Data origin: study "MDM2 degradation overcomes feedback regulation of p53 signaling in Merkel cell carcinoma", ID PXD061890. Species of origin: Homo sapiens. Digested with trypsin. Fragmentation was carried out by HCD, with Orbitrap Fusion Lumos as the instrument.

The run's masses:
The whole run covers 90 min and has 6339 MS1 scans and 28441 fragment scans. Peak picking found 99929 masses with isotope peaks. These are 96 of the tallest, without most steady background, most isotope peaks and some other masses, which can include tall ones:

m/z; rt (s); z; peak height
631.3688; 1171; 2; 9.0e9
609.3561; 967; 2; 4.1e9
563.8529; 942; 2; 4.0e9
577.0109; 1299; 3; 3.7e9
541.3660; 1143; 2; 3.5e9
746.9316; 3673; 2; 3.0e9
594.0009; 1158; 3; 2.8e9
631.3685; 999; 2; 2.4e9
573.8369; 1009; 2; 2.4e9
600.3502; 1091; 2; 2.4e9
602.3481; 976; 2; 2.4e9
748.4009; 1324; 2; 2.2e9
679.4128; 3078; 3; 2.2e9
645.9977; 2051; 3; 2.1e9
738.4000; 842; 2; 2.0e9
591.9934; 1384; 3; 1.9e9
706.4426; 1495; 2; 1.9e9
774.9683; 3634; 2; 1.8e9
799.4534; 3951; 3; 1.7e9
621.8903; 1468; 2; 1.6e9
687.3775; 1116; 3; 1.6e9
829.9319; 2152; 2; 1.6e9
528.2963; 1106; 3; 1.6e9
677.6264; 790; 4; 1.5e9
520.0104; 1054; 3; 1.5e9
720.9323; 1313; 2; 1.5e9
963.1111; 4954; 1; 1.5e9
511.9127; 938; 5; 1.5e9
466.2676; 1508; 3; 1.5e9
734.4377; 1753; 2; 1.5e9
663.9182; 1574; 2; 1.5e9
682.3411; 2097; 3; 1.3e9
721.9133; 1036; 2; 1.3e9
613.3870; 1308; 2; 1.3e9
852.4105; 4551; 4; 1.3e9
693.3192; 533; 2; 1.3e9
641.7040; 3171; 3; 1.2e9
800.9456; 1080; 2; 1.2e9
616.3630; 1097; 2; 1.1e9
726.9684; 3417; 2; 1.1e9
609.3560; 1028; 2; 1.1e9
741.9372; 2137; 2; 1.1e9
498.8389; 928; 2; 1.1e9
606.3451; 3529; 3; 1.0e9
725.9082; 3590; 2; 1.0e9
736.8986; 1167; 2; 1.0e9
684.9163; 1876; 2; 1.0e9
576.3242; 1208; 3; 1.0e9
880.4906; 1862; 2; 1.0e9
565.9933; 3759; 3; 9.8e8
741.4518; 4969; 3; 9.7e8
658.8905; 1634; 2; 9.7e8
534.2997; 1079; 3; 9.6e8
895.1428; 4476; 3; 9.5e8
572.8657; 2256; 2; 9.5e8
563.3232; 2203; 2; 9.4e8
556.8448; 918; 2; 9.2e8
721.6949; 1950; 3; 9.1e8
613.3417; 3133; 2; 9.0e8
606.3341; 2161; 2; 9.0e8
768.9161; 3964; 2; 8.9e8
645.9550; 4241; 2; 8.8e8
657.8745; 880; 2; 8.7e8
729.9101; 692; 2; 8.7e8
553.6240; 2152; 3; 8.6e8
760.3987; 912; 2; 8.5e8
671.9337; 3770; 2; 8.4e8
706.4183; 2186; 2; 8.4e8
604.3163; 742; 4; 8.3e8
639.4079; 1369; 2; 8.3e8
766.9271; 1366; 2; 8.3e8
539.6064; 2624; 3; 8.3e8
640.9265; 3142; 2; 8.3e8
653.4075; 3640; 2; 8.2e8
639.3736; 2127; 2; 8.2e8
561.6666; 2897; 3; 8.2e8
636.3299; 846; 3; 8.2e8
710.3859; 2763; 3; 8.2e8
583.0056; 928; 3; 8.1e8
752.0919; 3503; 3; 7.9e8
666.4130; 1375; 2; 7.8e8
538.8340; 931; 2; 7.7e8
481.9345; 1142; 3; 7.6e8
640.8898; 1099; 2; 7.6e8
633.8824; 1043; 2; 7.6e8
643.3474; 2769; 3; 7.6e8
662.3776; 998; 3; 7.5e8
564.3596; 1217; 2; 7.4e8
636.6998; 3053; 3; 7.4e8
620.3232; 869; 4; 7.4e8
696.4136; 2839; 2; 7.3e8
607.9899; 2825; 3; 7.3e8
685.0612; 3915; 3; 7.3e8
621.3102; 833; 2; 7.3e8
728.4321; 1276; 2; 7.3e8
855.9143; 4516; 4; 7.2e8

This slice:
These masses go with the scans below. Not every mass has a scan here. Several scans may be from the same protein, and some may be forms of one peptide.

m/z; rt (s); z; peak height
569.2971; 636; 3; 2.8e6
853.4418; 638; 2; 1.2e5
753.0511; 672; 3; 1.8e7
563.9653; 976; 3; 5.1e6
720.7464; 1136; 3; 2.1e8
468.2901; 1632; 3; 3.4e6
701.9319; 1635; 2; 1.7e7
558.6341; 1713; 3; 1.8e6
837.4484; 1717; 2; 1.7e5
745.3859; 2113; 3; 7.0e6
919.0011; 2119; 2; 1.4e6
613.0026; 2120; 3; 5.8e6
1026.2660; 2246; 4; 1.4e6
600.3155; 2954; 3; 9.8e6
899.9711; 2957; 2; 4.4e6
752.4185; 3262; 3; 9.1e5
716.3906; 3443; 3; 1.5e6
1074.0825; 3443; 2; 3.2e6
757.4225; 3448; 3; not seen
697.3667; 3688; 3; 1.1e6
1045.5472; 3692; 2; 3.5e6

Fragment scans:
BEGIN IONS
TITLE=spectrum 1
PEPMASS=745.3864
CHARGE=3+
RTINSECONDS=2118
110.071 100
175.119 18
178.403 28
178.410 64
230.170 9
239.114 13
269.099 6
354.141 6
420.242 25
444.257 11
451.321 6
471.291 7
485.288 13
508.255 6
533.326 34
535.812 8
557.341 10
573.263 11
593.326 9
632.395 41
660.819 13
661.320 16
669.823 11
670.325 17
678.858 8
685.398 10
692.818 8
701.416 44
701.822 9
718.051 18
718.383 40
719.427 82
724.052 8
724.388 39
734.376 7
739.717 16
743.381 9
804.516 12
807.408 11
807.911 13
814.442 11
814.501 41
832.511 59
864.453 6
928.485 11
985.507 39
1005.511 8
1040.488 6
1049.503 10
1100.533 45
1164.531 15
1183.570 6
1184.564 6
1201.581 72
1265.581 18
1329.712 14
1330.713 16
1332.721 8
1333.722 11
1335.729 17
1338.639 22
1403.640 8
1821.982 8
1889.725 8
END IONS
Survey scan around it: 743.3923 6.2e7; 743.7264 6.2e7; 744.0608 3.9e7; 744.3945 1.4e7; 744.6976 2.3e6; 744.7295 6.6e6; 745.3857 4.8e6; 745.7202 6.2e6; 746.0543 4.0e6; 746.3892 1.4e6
Sequence: (+304.21)-DLVSIHTDGNEQLSVM(+15.99)R - almost certain
Fragment ions: 110.071 H immonium | 175.119 y1 | 239.114 internal HT | 354.141 internal HTD | 420.242 b1 | 444.257 y4-CH4SO | 485.288 b6++ | 508.255 y4 | 533.326 b2 | 535.812 b7++ | 557.341 y5-CH4SO | 593.326 b8++ | 632.395 b3 | 669.823 y12-CH4SO++ | 670.325 y12-CH4SO++ 13C | 678.858 b10++ | 685.398 y6-CH4SO | 692.818 y12-H2O++ | 701.416 b4-H2O | 701.822 y12++ | 719.427 b4 | 724.052 precursor-CH4SO+++ | 734.376 b11-H2O++ | 739.717 precursor-NH3+++ | 743.381 b11++ | 804.516 a5 | 807.408 b12++ | 807.911 b12++ 13C | 814.442 y7-CH4SO | 814.501 b5-H2O | 832.511 b5 | 928.485 y8-CH4SO | 985.507 y9-CH4SO | 1049.503 y9 | 1100.533 y10-CH4SO | 1164.531 y10 | 1201.581 y11-CH4SO | 1265.581 y11 | 1338.639 y12-CH4SO

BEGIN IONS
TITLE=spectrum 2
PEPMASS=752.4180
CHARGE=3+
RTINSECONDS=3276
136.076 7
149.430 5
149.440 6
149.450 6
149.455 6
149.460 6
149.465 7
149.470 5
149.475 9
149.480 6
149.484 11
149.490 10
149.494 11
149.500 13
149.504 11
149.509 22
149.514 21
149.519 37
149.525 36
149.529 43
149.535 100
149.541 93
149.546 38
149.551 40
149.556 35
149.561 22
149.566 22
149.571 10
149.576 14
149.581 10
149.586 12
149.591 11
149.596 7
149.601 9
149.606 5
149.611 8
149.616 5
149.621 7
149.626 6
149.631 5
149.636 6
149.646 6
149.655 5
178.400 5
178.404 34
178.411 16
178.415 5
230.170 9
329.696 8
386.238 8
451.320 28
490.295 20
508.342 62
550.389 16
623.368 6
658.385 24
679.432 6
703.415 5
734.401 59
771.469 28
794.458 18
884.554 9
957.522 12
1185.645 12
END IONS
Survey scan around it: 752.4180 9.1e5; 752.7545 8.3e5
Sequence: (+304.21)-GQPAIIDGELYN(+0.98)EVK(+304.21) - almost certain
Fragment ions: 136.076 Y immonium | 451.320 y1 | 490.295 b2 | 550.389 y2 | 658.385 b4 | 679.432 y3 | 771.469 b5 | 794.458 y4 | 884.554 b6 | 957.522 y5 | 1185.645 b9

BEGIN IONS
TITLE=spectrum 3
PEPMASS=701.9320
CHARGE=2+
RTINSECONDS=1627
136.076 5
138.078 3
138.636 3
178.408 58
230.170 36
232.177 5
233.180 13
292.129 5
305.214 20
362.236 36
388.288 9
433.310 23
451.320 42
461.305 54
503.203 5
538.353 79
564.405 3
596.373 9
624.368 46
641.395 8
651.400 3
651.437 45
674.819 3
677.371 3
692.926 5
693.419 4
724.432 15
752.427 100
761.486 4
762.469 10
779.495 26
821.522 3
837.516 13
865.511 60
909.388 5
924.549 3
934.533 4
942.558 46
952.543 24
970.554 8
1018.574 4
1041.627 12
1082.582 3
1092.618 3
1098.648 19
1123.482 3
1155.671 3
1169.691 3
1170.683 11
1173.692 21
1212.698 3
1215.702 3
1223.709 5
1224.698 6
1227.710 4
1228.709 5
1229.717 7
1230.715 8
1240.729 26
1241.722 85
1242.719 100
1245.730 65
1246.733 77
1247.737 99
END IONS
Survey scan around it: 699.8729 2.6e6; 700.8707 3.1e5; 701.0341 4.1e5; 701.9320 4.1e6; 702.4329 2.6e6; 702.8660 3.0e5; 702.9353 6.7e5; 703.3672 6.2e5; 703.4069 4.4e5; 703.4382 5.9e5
Sequence: (+304.21)-GVYQISK(+304.21) - almost certain
Fragment ions: 136.076 Y immonium | 292.129 internal YQ | 305.214 whole tag | 362.236 b1 | 433.310 a2 | 451.320 y1 | 461.305 b2 | 538.353 y2 | 596.373 a3 | 624.368 b3 | 651.437 y3 | 692.926 precursor-H2O++ | 693.419 precursor-NH3++ | 724.432 a4 | 752.427 b4 | 761.486 y4-H2O | 762.469 y4-NH3 | 779.495 y4 | 837.516 a5 | 865.511 b5 | 924.549 y5-H2O | 934.533 b6-H2O | 942.558 y5 | 952.543 b6 | 1041.627 y6

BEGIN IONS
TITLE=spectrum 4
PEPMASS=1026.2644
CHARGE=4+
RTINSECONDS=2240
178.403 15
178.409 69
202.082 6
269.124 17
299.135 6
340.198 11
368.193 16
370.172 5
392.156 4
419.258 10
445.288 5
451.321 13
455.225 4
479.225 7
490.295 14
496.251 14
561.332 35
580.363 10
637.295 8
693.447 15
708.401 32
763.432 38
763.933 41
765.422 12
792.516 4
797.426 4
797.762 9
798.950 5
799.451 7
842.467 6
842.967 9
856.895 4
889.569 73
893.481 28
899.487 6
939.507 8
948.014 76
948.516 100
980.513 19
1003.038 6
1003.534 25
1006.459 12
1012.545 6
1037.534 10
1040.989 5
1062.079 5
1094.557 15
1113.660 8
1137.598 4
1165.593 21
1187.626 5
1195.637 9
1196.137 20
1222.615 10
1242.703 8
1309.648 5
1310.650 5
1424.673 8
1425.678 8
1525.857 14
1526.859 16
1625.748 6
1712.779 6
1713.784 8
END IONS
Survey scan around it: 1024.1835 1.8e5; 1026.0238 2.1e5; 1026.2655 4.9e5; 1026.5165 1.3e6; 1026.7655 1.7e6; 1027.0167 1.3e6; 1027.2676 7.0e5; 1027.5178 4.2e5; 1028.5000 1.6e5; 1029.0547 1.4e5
Sequence: (+304.21)-NAAFGQSGGAGSDSNSPGNVQPNSAPSVESHPVLEK(+304.21) - almost certain
Fragment ions: 202.082 internal SN | 269.124 internal PGN | 299.135 internal NSP | 368.193 internal PGNV | 370.172 internal PNSA | 419.258 b1 | 445.288 y5++ | 451.321 y1 | 490.295 b2 | 496.251 internal PGNVQ | 561.332 b3 | 580.363 y2 | 637.295 internal PSVESH | 693.447 y3 | 708.401 b4 | 763.432 y11++ | 763.933 y11++ 13C | 765.422 b5 | 792.516 y4 | 797.426 y20+++ | 797.762 y20+++ 13C | 798.950 y12++ | 799.451 y12++ 13C | 842.467 y13++ | 842.967 y13++ 13C | 889.569 y5 | 893.481 b6 | 899.487 y14++ | 939.507 y15-NH3++ | 948.014 y15++ | 948.516 y15++ 13C | 980.513 b7 | 1003.038 y16-H2O++ | 1003.534 y16-NH3++ | 1037.534 b8 | 1094.557 b9 | 1113.660 y7 | 1137.598 a10 | 1165.593 b10 | 1195.637 y20++ | 1196.137 y20++ 13C | 1222.615 b11 | 1242.703 y8 | 1309.648 b12 | 1310.650 b12 13C | 1424.673 b13 | 1425.678 b13 13C | 1525.857 y11 | 1526.859 y11 13C | 1625.748 b15 | 1712.779 b16 | 1713.784 b16 13C

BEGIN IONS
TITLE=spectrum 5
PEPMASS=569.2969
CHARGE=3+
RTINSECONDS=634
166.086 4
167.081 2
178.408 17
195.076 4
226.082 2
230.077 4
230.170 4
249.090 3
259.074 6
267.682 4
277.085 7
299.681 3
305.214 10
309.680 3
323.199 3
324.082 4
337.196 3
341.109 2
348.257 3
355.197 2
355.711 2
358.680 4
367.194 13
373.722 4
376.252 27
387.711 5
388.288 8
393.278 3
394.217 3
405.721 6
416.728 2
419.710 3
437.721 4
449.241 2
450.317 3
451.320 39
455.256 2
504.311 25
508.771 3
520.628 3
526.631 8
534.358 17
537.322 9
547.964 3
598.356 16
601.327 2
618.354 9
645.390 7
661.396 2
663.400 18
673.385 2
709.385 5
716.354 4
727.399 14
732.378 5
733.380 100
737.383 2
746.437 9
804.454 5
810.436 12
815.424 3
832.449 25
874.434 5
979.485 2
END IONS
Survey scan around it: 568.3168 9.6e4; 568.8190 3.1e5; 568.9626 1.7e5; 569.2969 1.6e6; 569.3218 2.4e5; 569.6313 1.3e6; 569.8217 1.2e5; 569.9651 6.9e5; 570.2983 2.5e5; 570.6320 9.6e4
Sequence: (+304.21)-AQNDVM(+15.99)EM(+15.99)K(+304.21) - almost certain
Fragment ions: 230.077 internal ND | 249.090 internal M(+15.99)E-CO | 259.074 internal M(+15.99)E-H2O | 267.682 y2-CH4SO++ | 277.085 internal M(+15.99)E | 299.681 y2++ | 305.214 whole tag | 348.257 a1 | 355.197 y3-H2O++ | 376.252 b1 | 405.721 y4-CH4SO++ | 437.721 y4++ | 451.320 y1 | 504.311 b2 | 534.358 y2-CH4SO | 547.964 precursor-CH4SO+++ | 598.356 y2 | 601.327 b3-NH3 | 618.354 b3 | 663.400 y3-CH4SO | 709.385 y3-H2O | 716.354 b4-NH3 | 727.399 y3 | 733.380 b4 | 804.454 a5 | 810.436 y4-CH4SO | 815.424 b5-NH3 | 832.449 b5 | 874.434 y4 | 979.485 b6

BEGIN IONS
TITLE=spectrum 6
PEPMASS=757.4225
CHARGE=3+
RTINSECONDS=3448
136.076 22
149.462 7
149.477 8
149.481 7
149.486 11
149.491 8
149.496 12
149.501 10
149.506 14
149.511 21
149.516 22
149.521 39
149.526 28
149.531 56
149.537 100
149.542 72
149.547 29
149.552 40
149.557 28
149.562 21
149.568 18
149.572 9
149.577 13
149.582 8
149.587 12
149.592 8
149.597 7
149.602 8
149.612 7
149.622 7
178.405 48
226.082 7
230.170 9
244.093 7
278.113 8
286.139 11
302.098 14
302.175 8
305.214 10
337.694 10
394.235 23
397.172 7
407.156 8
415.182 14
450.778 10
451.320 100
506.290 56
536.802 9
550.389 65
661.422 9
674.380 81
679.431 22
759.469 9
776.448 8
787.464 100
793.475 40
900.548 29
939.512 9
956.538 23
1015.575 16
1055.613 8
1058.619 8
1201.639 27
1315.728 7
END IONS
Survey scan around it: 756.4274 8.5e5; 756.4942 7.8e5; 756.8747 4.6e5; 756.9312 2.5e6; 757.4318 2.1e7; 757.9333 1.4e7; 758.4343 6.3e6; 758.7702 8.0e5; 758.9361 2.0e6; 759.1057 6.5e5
Sequence: unassigned

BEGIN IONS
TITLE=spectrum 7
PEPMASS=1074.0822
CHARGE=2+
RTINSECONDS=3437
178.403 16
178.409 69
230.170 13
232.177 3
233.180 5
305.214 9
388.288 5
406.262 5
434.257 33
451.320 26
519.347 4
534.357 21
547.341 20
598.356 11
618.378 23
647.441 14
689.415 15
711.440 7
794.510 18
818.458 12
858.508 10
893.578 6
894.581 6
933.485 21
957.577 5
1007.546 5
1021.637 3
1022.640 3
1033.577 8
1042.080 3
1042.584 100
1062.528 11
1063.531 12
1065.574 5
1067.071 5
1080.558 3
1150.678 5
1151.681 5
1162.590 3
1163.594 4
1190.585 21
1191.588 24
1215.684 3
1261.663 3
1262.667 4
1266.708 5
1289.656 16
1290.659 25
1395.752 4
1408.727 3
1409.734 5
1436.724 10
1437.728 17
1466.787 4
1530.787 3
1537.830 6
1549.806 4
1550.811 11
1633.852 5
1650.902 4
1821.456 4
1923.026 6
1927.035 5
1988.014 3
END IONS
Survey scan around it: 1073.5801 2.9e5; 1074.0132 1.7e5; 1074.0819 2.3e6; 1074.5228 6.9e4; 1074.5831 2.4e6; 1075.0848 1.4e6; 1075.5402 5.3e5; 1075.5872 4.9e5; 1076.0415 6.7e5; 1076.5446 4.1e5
Sequence: (+304.21)-ELAAEDEQVFLM(+15.99)K(+304.21) - almost certain
Fragment ions: 305.214 whole tag | 406.262 a1 | 434.257 b1 | 451.320 y1 | 519.347 a2 | 534.357 y2-CH4SO | 547.341 b2 | 598.356 y2 | 618.378 b3 | 647.441 y3-CH4SO | 689.415 b4 | 711.440 y3 | 794.510 y4-CH4SO | 818.458 b5 | 858.508 y4 | 893.578 y5-CH4SO | 894.581 y5-CH4SO 13C | 933.485 b6 | 957.577 y5 | 1021.637 y6-CH4SO | 1022.640 y6-CH4SO 13C | 1042.080 precursor-CH4SO++ | 1062.528 b7 | 1063.531 b7 13C | 1065.574 precursor-NH3++ | 1150.678 y7-CH4SO | 1151.681 y7-CH4SO 13C | 1162.590 a8 | 1163.594 a8 13C | 1190.585 b8 | 1191.588 b8 13C | 1261.663 a9 | 1262.667 a9 13C | 1289.656 b9 | 1290.659 b9 13C | 1408.727 a10 | 1436.724 b10 | 1437.728 b10 13C | 1549.806 b11

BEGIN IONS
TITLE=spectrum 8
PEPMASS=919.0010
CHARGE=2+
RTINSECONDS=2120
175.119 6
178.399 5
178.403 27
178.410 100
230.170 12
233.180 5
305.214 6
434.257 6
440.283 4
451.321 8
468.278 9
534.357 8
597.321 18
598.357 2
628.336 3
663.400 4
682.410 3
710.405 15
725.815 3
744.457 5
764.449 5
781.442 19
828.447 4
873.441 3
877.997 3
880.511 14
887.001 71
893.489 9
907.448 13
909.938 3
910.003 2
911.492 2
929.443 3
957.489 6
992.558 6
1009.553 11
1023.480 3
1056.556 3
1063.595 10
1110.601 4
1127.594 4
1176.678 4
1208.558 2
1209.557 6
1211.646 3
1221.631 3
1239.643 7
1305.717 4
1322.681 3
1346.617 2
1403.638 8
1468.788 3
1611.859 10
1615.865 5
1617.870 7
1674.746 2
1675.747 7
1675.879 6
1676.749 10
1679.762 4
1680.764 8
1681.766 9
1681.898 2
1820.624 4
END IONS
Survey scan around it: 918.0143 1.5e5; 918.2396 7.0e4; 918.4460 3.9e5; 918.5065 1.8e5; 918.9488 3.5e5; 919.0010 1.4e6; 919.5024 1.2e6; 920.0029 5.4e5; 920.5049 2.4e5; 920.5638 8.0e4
Sequence: (+304.21)-YEIAVETEM(+15.99)K(+304.21) - almost certain
Fragment ions: 305.214 whole tag | 440.283 a1 | 451.321 y1 | 468.278 b1 | 534.357 y2-CH4SO | 597.321 b2 | 598.357 y2 | 663.400 y3-CH4SO | 682.410 a3 | 710.405 b3 | 764.449 y4-CH4SO | 781.442 b4 | 828.447 y4 | 880.511 b5 | 887.001 precursor-CH4SO++ | 893.489 y5-CH4SO | 910.003 precursor-H2O++ | 957.489 y5 | 992.558 y6-CH4SO | 1009.553 b6 | 1056.556 y6 | 1063.595 y7-CH4SO | 1110.601 b7 | 1127.594 y7 | 1176.678 y8-CH4SO | 1211.646 a8 | 1221.631 b8-H2O | 1239.643 b8 | 1305.717 y9-CH4SO | 1322.681 b9-CH4SO

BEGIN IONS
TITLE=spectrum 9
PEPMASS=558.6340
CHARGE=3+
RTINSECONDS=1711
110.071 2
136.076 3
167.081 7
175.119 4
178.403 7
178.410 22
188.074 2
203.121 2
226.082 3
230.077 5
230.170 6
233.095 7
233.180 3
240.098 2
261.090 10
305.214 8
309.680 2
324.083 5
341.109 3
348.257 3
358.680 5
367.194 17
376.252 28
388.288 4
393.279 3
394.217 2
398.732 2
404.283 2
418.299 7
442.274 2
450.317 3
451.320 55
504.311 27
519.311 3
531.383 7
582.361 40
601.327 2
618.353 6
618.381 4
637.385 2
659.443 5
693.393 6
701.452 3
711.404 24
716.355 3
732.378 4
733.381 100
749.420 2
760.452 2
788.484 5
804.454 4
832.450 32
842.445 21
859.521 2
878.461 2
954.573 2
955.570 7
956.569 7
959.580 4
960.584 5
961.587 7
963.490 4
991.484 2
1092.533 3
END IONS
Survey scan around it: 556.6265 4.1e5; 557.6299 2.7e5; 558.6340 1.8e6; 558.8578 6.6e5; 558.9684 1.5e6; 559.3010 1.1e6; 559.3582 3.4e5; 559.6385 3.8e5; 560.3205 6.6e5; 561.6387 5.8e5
Relative to scan 5, this peptide measures about 31.99 Da lighter. The peaks in common include that scan's b1, b2, b3, b4, b5 and y1. Moved by the same mass: scan 5's y4 to 842.445.
Sequence: (+304.21)-AQNDVMEMK(+304.21) - almost certain
Fragment ions: 230.077 internal ND | 233.095 internal ME-CO | 261.090 internal ME | 305.214 whole tag | 348.257 a1 | 376.252 b1 | 451.320 y1 | 504.311 b2 | 582.361 y2 | 601.327 b3-NH3 | 618.353 b3 | 693.393 y3-H2O | 711.404 y3 | 716.355 b4-NH3 | 733.381 b4 | 804.454 a5 | 832.450 b5 | 842.445 y4 | 963.490 b6 | 1092.533 b7

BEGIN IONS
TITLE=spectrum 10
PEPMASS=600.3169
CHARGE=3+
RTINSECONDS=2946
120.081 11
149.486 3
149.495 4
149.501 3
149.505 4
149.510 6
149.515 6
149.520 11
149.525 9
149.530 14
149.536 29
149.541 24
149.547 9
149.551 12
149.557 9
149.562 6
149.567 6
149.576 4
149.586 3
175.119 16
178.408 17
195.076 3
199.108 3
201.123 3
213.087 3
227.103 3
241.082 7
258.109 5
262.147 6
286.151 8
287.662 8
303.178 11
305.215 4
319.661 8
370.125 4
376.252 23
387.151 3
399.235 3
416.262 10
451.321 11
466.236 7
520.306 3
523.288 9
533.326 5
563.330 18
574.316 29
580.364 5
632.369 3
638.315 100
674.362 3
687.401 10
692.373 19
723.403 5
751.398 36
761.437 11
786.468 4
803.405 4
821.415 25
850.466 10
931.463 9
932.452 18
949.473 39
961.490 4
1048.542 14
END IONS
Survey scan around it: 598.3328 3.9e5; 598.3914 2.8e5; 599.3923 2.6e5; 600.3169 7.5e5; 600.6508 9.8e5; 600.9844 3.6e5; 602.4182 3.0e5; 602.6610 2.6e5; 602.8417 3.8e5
Sequence: (+304.21)-AM(+15.99)DLVQEEFLQR - almost certain
Fragment ions: 120.081 F immonium | 175.119 y1 | 258.109 internal QE | 286.151 y2-NH3 | 303.178 y2 | 305.215 whole tag | 376.252 b1 | 387.151 internal QEE | 399.235 y3-NH3 | 416.262 y3 | 466.236 y7-H2O++ | 523.288 b2 | 563.330 y4 | 574.316 b3-CH4SO | 638.315 b3 | 674.362 y5-H2O | 687.401 b4-CH4SO | 692.373 y5 | 723.403 a4 | 751.398 b4 | 786.468 b5-CH4SO | 803.405 y6-H2O | 821.415 y6 | 850.466 b5 | 931.463 y7-H2O | 932.452 y7-NH3 | 949.473 y7 | 961.490 b6-NH3 | 1048.542 y8

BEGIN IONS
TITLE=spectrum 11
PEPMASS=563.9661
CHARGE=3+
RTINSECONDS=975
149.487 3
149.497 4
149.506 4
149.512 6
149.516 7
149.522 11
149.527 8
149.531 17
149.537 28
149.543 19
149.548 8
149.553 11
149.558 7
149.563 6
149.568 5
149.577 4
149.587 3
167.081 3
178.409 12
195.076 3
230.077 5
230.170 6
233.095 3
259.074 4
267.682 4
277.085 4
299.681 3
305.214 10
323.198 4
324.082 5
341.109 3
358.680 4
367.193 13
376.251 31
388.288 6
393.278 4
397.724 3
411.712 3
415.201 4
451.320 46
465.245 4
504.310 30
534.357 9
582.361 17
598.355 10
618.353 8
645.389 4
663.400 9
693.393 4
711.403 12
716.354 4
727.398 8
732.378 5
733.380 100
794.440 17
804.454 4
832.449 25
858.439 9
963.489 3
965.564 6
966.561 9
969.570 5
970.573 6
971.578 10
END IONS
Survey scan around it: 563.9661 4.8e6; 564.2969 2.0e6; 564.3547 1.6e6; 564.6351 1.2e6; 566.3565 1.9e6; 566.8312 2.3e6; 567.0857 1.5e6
Compared with scan 5, this peptide measures about 15.99 Da lighter. The peaks in common include scan 5's b1, b2, b3, b4, b5 and y1. Moved by the same mass: scan 5's y2 to 582.361, y3 to 711.403, y4 to 858.439.
Sequence: (+304.21)-AQNDVM(+15.99)EMK(+304.21) - more likely than not; or (+304.21)-AQNDVMEM(+15.99)K(+304.21) - less likely
Same sequence; the site is what is uncertain.
Fragment ions for the leading candidate: 230.077 internal ND | 259.074 internal M(+15.99)E-H2O | 277.085 internal M(+15.99)E | 305.214 whole tag | 376.251 b1 | 451.320 y1 | 504.310 b2 | 582.361 y2 | 618.353 b3 | 693.393 y3-H2O | 711.403 y3 | 716.354 b4-NH3 | 733.380 b4 | 794.440 y4-CH4SO | 804.454 a5 | 832.449 b5 | 858.439 y4

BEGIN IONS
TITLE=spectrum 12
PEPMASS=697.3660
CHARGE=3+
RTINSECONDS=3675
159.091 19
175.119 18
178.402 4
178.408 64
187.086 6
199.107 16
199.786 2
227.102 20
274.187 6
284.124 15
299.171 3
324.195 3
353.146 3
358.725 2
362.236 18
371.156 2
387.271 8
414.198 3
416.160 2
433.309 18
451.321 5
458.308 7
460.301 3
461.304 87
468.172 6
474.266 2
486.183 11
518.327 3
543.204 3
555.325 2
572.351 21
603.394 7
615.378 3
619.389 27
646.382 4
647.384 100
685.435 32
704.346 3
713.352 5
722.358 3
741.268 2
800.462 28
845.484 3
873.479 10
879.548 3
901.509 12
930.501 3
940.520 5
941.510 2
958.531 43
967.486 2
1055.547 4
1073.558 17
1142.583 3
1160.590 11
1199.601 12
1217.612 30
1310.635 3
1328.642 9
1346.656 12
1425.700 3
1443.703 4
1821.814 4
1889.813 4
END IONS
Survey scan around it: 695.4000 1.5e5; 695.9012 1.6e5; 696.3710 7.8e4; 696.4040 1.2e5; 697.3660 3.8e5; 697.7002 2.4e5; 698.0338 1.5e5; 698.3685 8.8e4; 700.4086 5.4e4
Sequence: (+304.21)-GVWPEGSDGTDINALVR - almost certain
Fragment ions: 159.091 W immonium | 175.119 y1 | 199.107 internal PE-CO | 227.102 internal PE | 274.187 y2 | 284.124 internal PEG | 299.171 internal INA | 362.236 b1 | 371.156 internal PEGS | 387.271 y3 | 414.198 internal DINA | 433.309 a2 | 458.308 y4 | 461.304 b2 | 486.183 internal PEGSD | 543.204 internal PEGSDG | 555.325 y5-NH3 | 572.351 y5 | 619.389 a3 | 647.384 b3 | 685.435 y6 | 713.352 y14-H2O++ | 722.358 y14++ | 800.462 y7 | 845.484 a5 | 873.479 b5 | 901.509 y8 | 930.501 b6 | 940.520 y9-H2O | 941.510 y9-NH3 | 958.531 y9 | 1055.547 y10-H2O | 1073.558 y10 | 1142.583 y11-H2O | 1160.590 y11 | 1199.601 y12-H2O | 1217.612 y12 | 1328.642 y13-H2O | 1346.656 y13 | 1425.700 y14-H2O | 1443.703 y14

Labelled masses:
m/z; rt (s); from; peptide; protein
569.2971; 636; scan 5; (+304.21)-AQNDVM(+15.99)EM(+15.99)K(+304.21); BCAP29
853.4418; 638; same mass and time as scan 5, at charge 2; (+304.21)-AQNDVM(+15.99)EM(+15.99)K(+304.21); BCAP29
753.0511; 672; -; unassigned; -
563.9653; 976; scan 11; (+304.21)-AQNDVM(+15.99)EMK(+304.21) (site uncertain); BCAP29
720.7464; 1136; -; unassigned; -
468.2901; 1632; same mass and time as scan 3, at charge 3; (+304.21)-GVYQISK(+304.21); EML4
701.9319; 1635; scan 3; (+304.21)-GVYQISK(+304.21); EML4
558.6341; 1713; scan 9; (+304.21)-AQNDVMEMK(+304.21); BCAP29
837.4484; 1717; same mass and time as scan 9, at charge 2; (+304.21)-AQNDVMEMK(+304.21); BCAP29
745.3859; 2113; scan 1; (+304.21)-DLVSIHTDGNEQLSVM(+15.99)R; EML4
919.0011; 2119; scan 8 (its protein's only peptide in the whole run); (+304.21)-YEIAVETEM(+15.99)K(+304.21); RFC1 (rests on one peptide)
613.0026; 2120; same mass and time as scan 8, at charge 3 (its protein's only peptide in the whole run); (+304.21)-YEIAVETEM(+15.99)K(+304.21); RFC1 (rests on one peptide)
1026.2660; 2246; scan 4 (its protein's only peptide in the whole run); (+304.21)-NAAFGQSGGAGSDSNSPGNVQPNSAPSVESHPVLEK(+304.21); YTHDF1 (rests on one peptide)
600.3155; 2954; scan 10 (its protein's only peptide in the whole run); (+304.21)-AM(+15.99)DLVQEEFLQR; MYG1 (rests on one peptide)
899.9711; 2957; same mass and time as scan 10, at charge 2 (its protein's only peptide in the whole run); (+304.21)-AM(+15.99)DLVQEEFLQR; MYG1 (rests on one peptide)
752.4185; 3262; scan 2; (+304.21)-GQPAIIDGELYN(+0.98)EVK(+304.21); NUDC
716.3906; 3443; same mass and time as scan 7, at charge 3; (+304.21)-ELAAEDEQVFLM(+15.99)K(+304.21); DYNC1LI2
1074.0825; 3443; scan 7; (+304.21)-ELAAEDEQVFLM(+15.99)K(+304.21); DYNC1LI2
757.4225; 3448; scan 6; unassigned; -
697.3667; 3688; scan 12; (+304.21)-GVWPEGSDGTDINALVR; EML4
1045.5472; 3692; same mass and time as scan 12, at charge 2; (+304.21)-GVWPEGSDGTDINALVR; EML4

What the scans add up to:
- Scans 1, 3 and 12: 3 peptides of Echinoderm microtubule-associated protein-like 4 (EML4, Q9HC35). These scans cover residues 497-503, 666-682 and 781-797 of its 981 residues.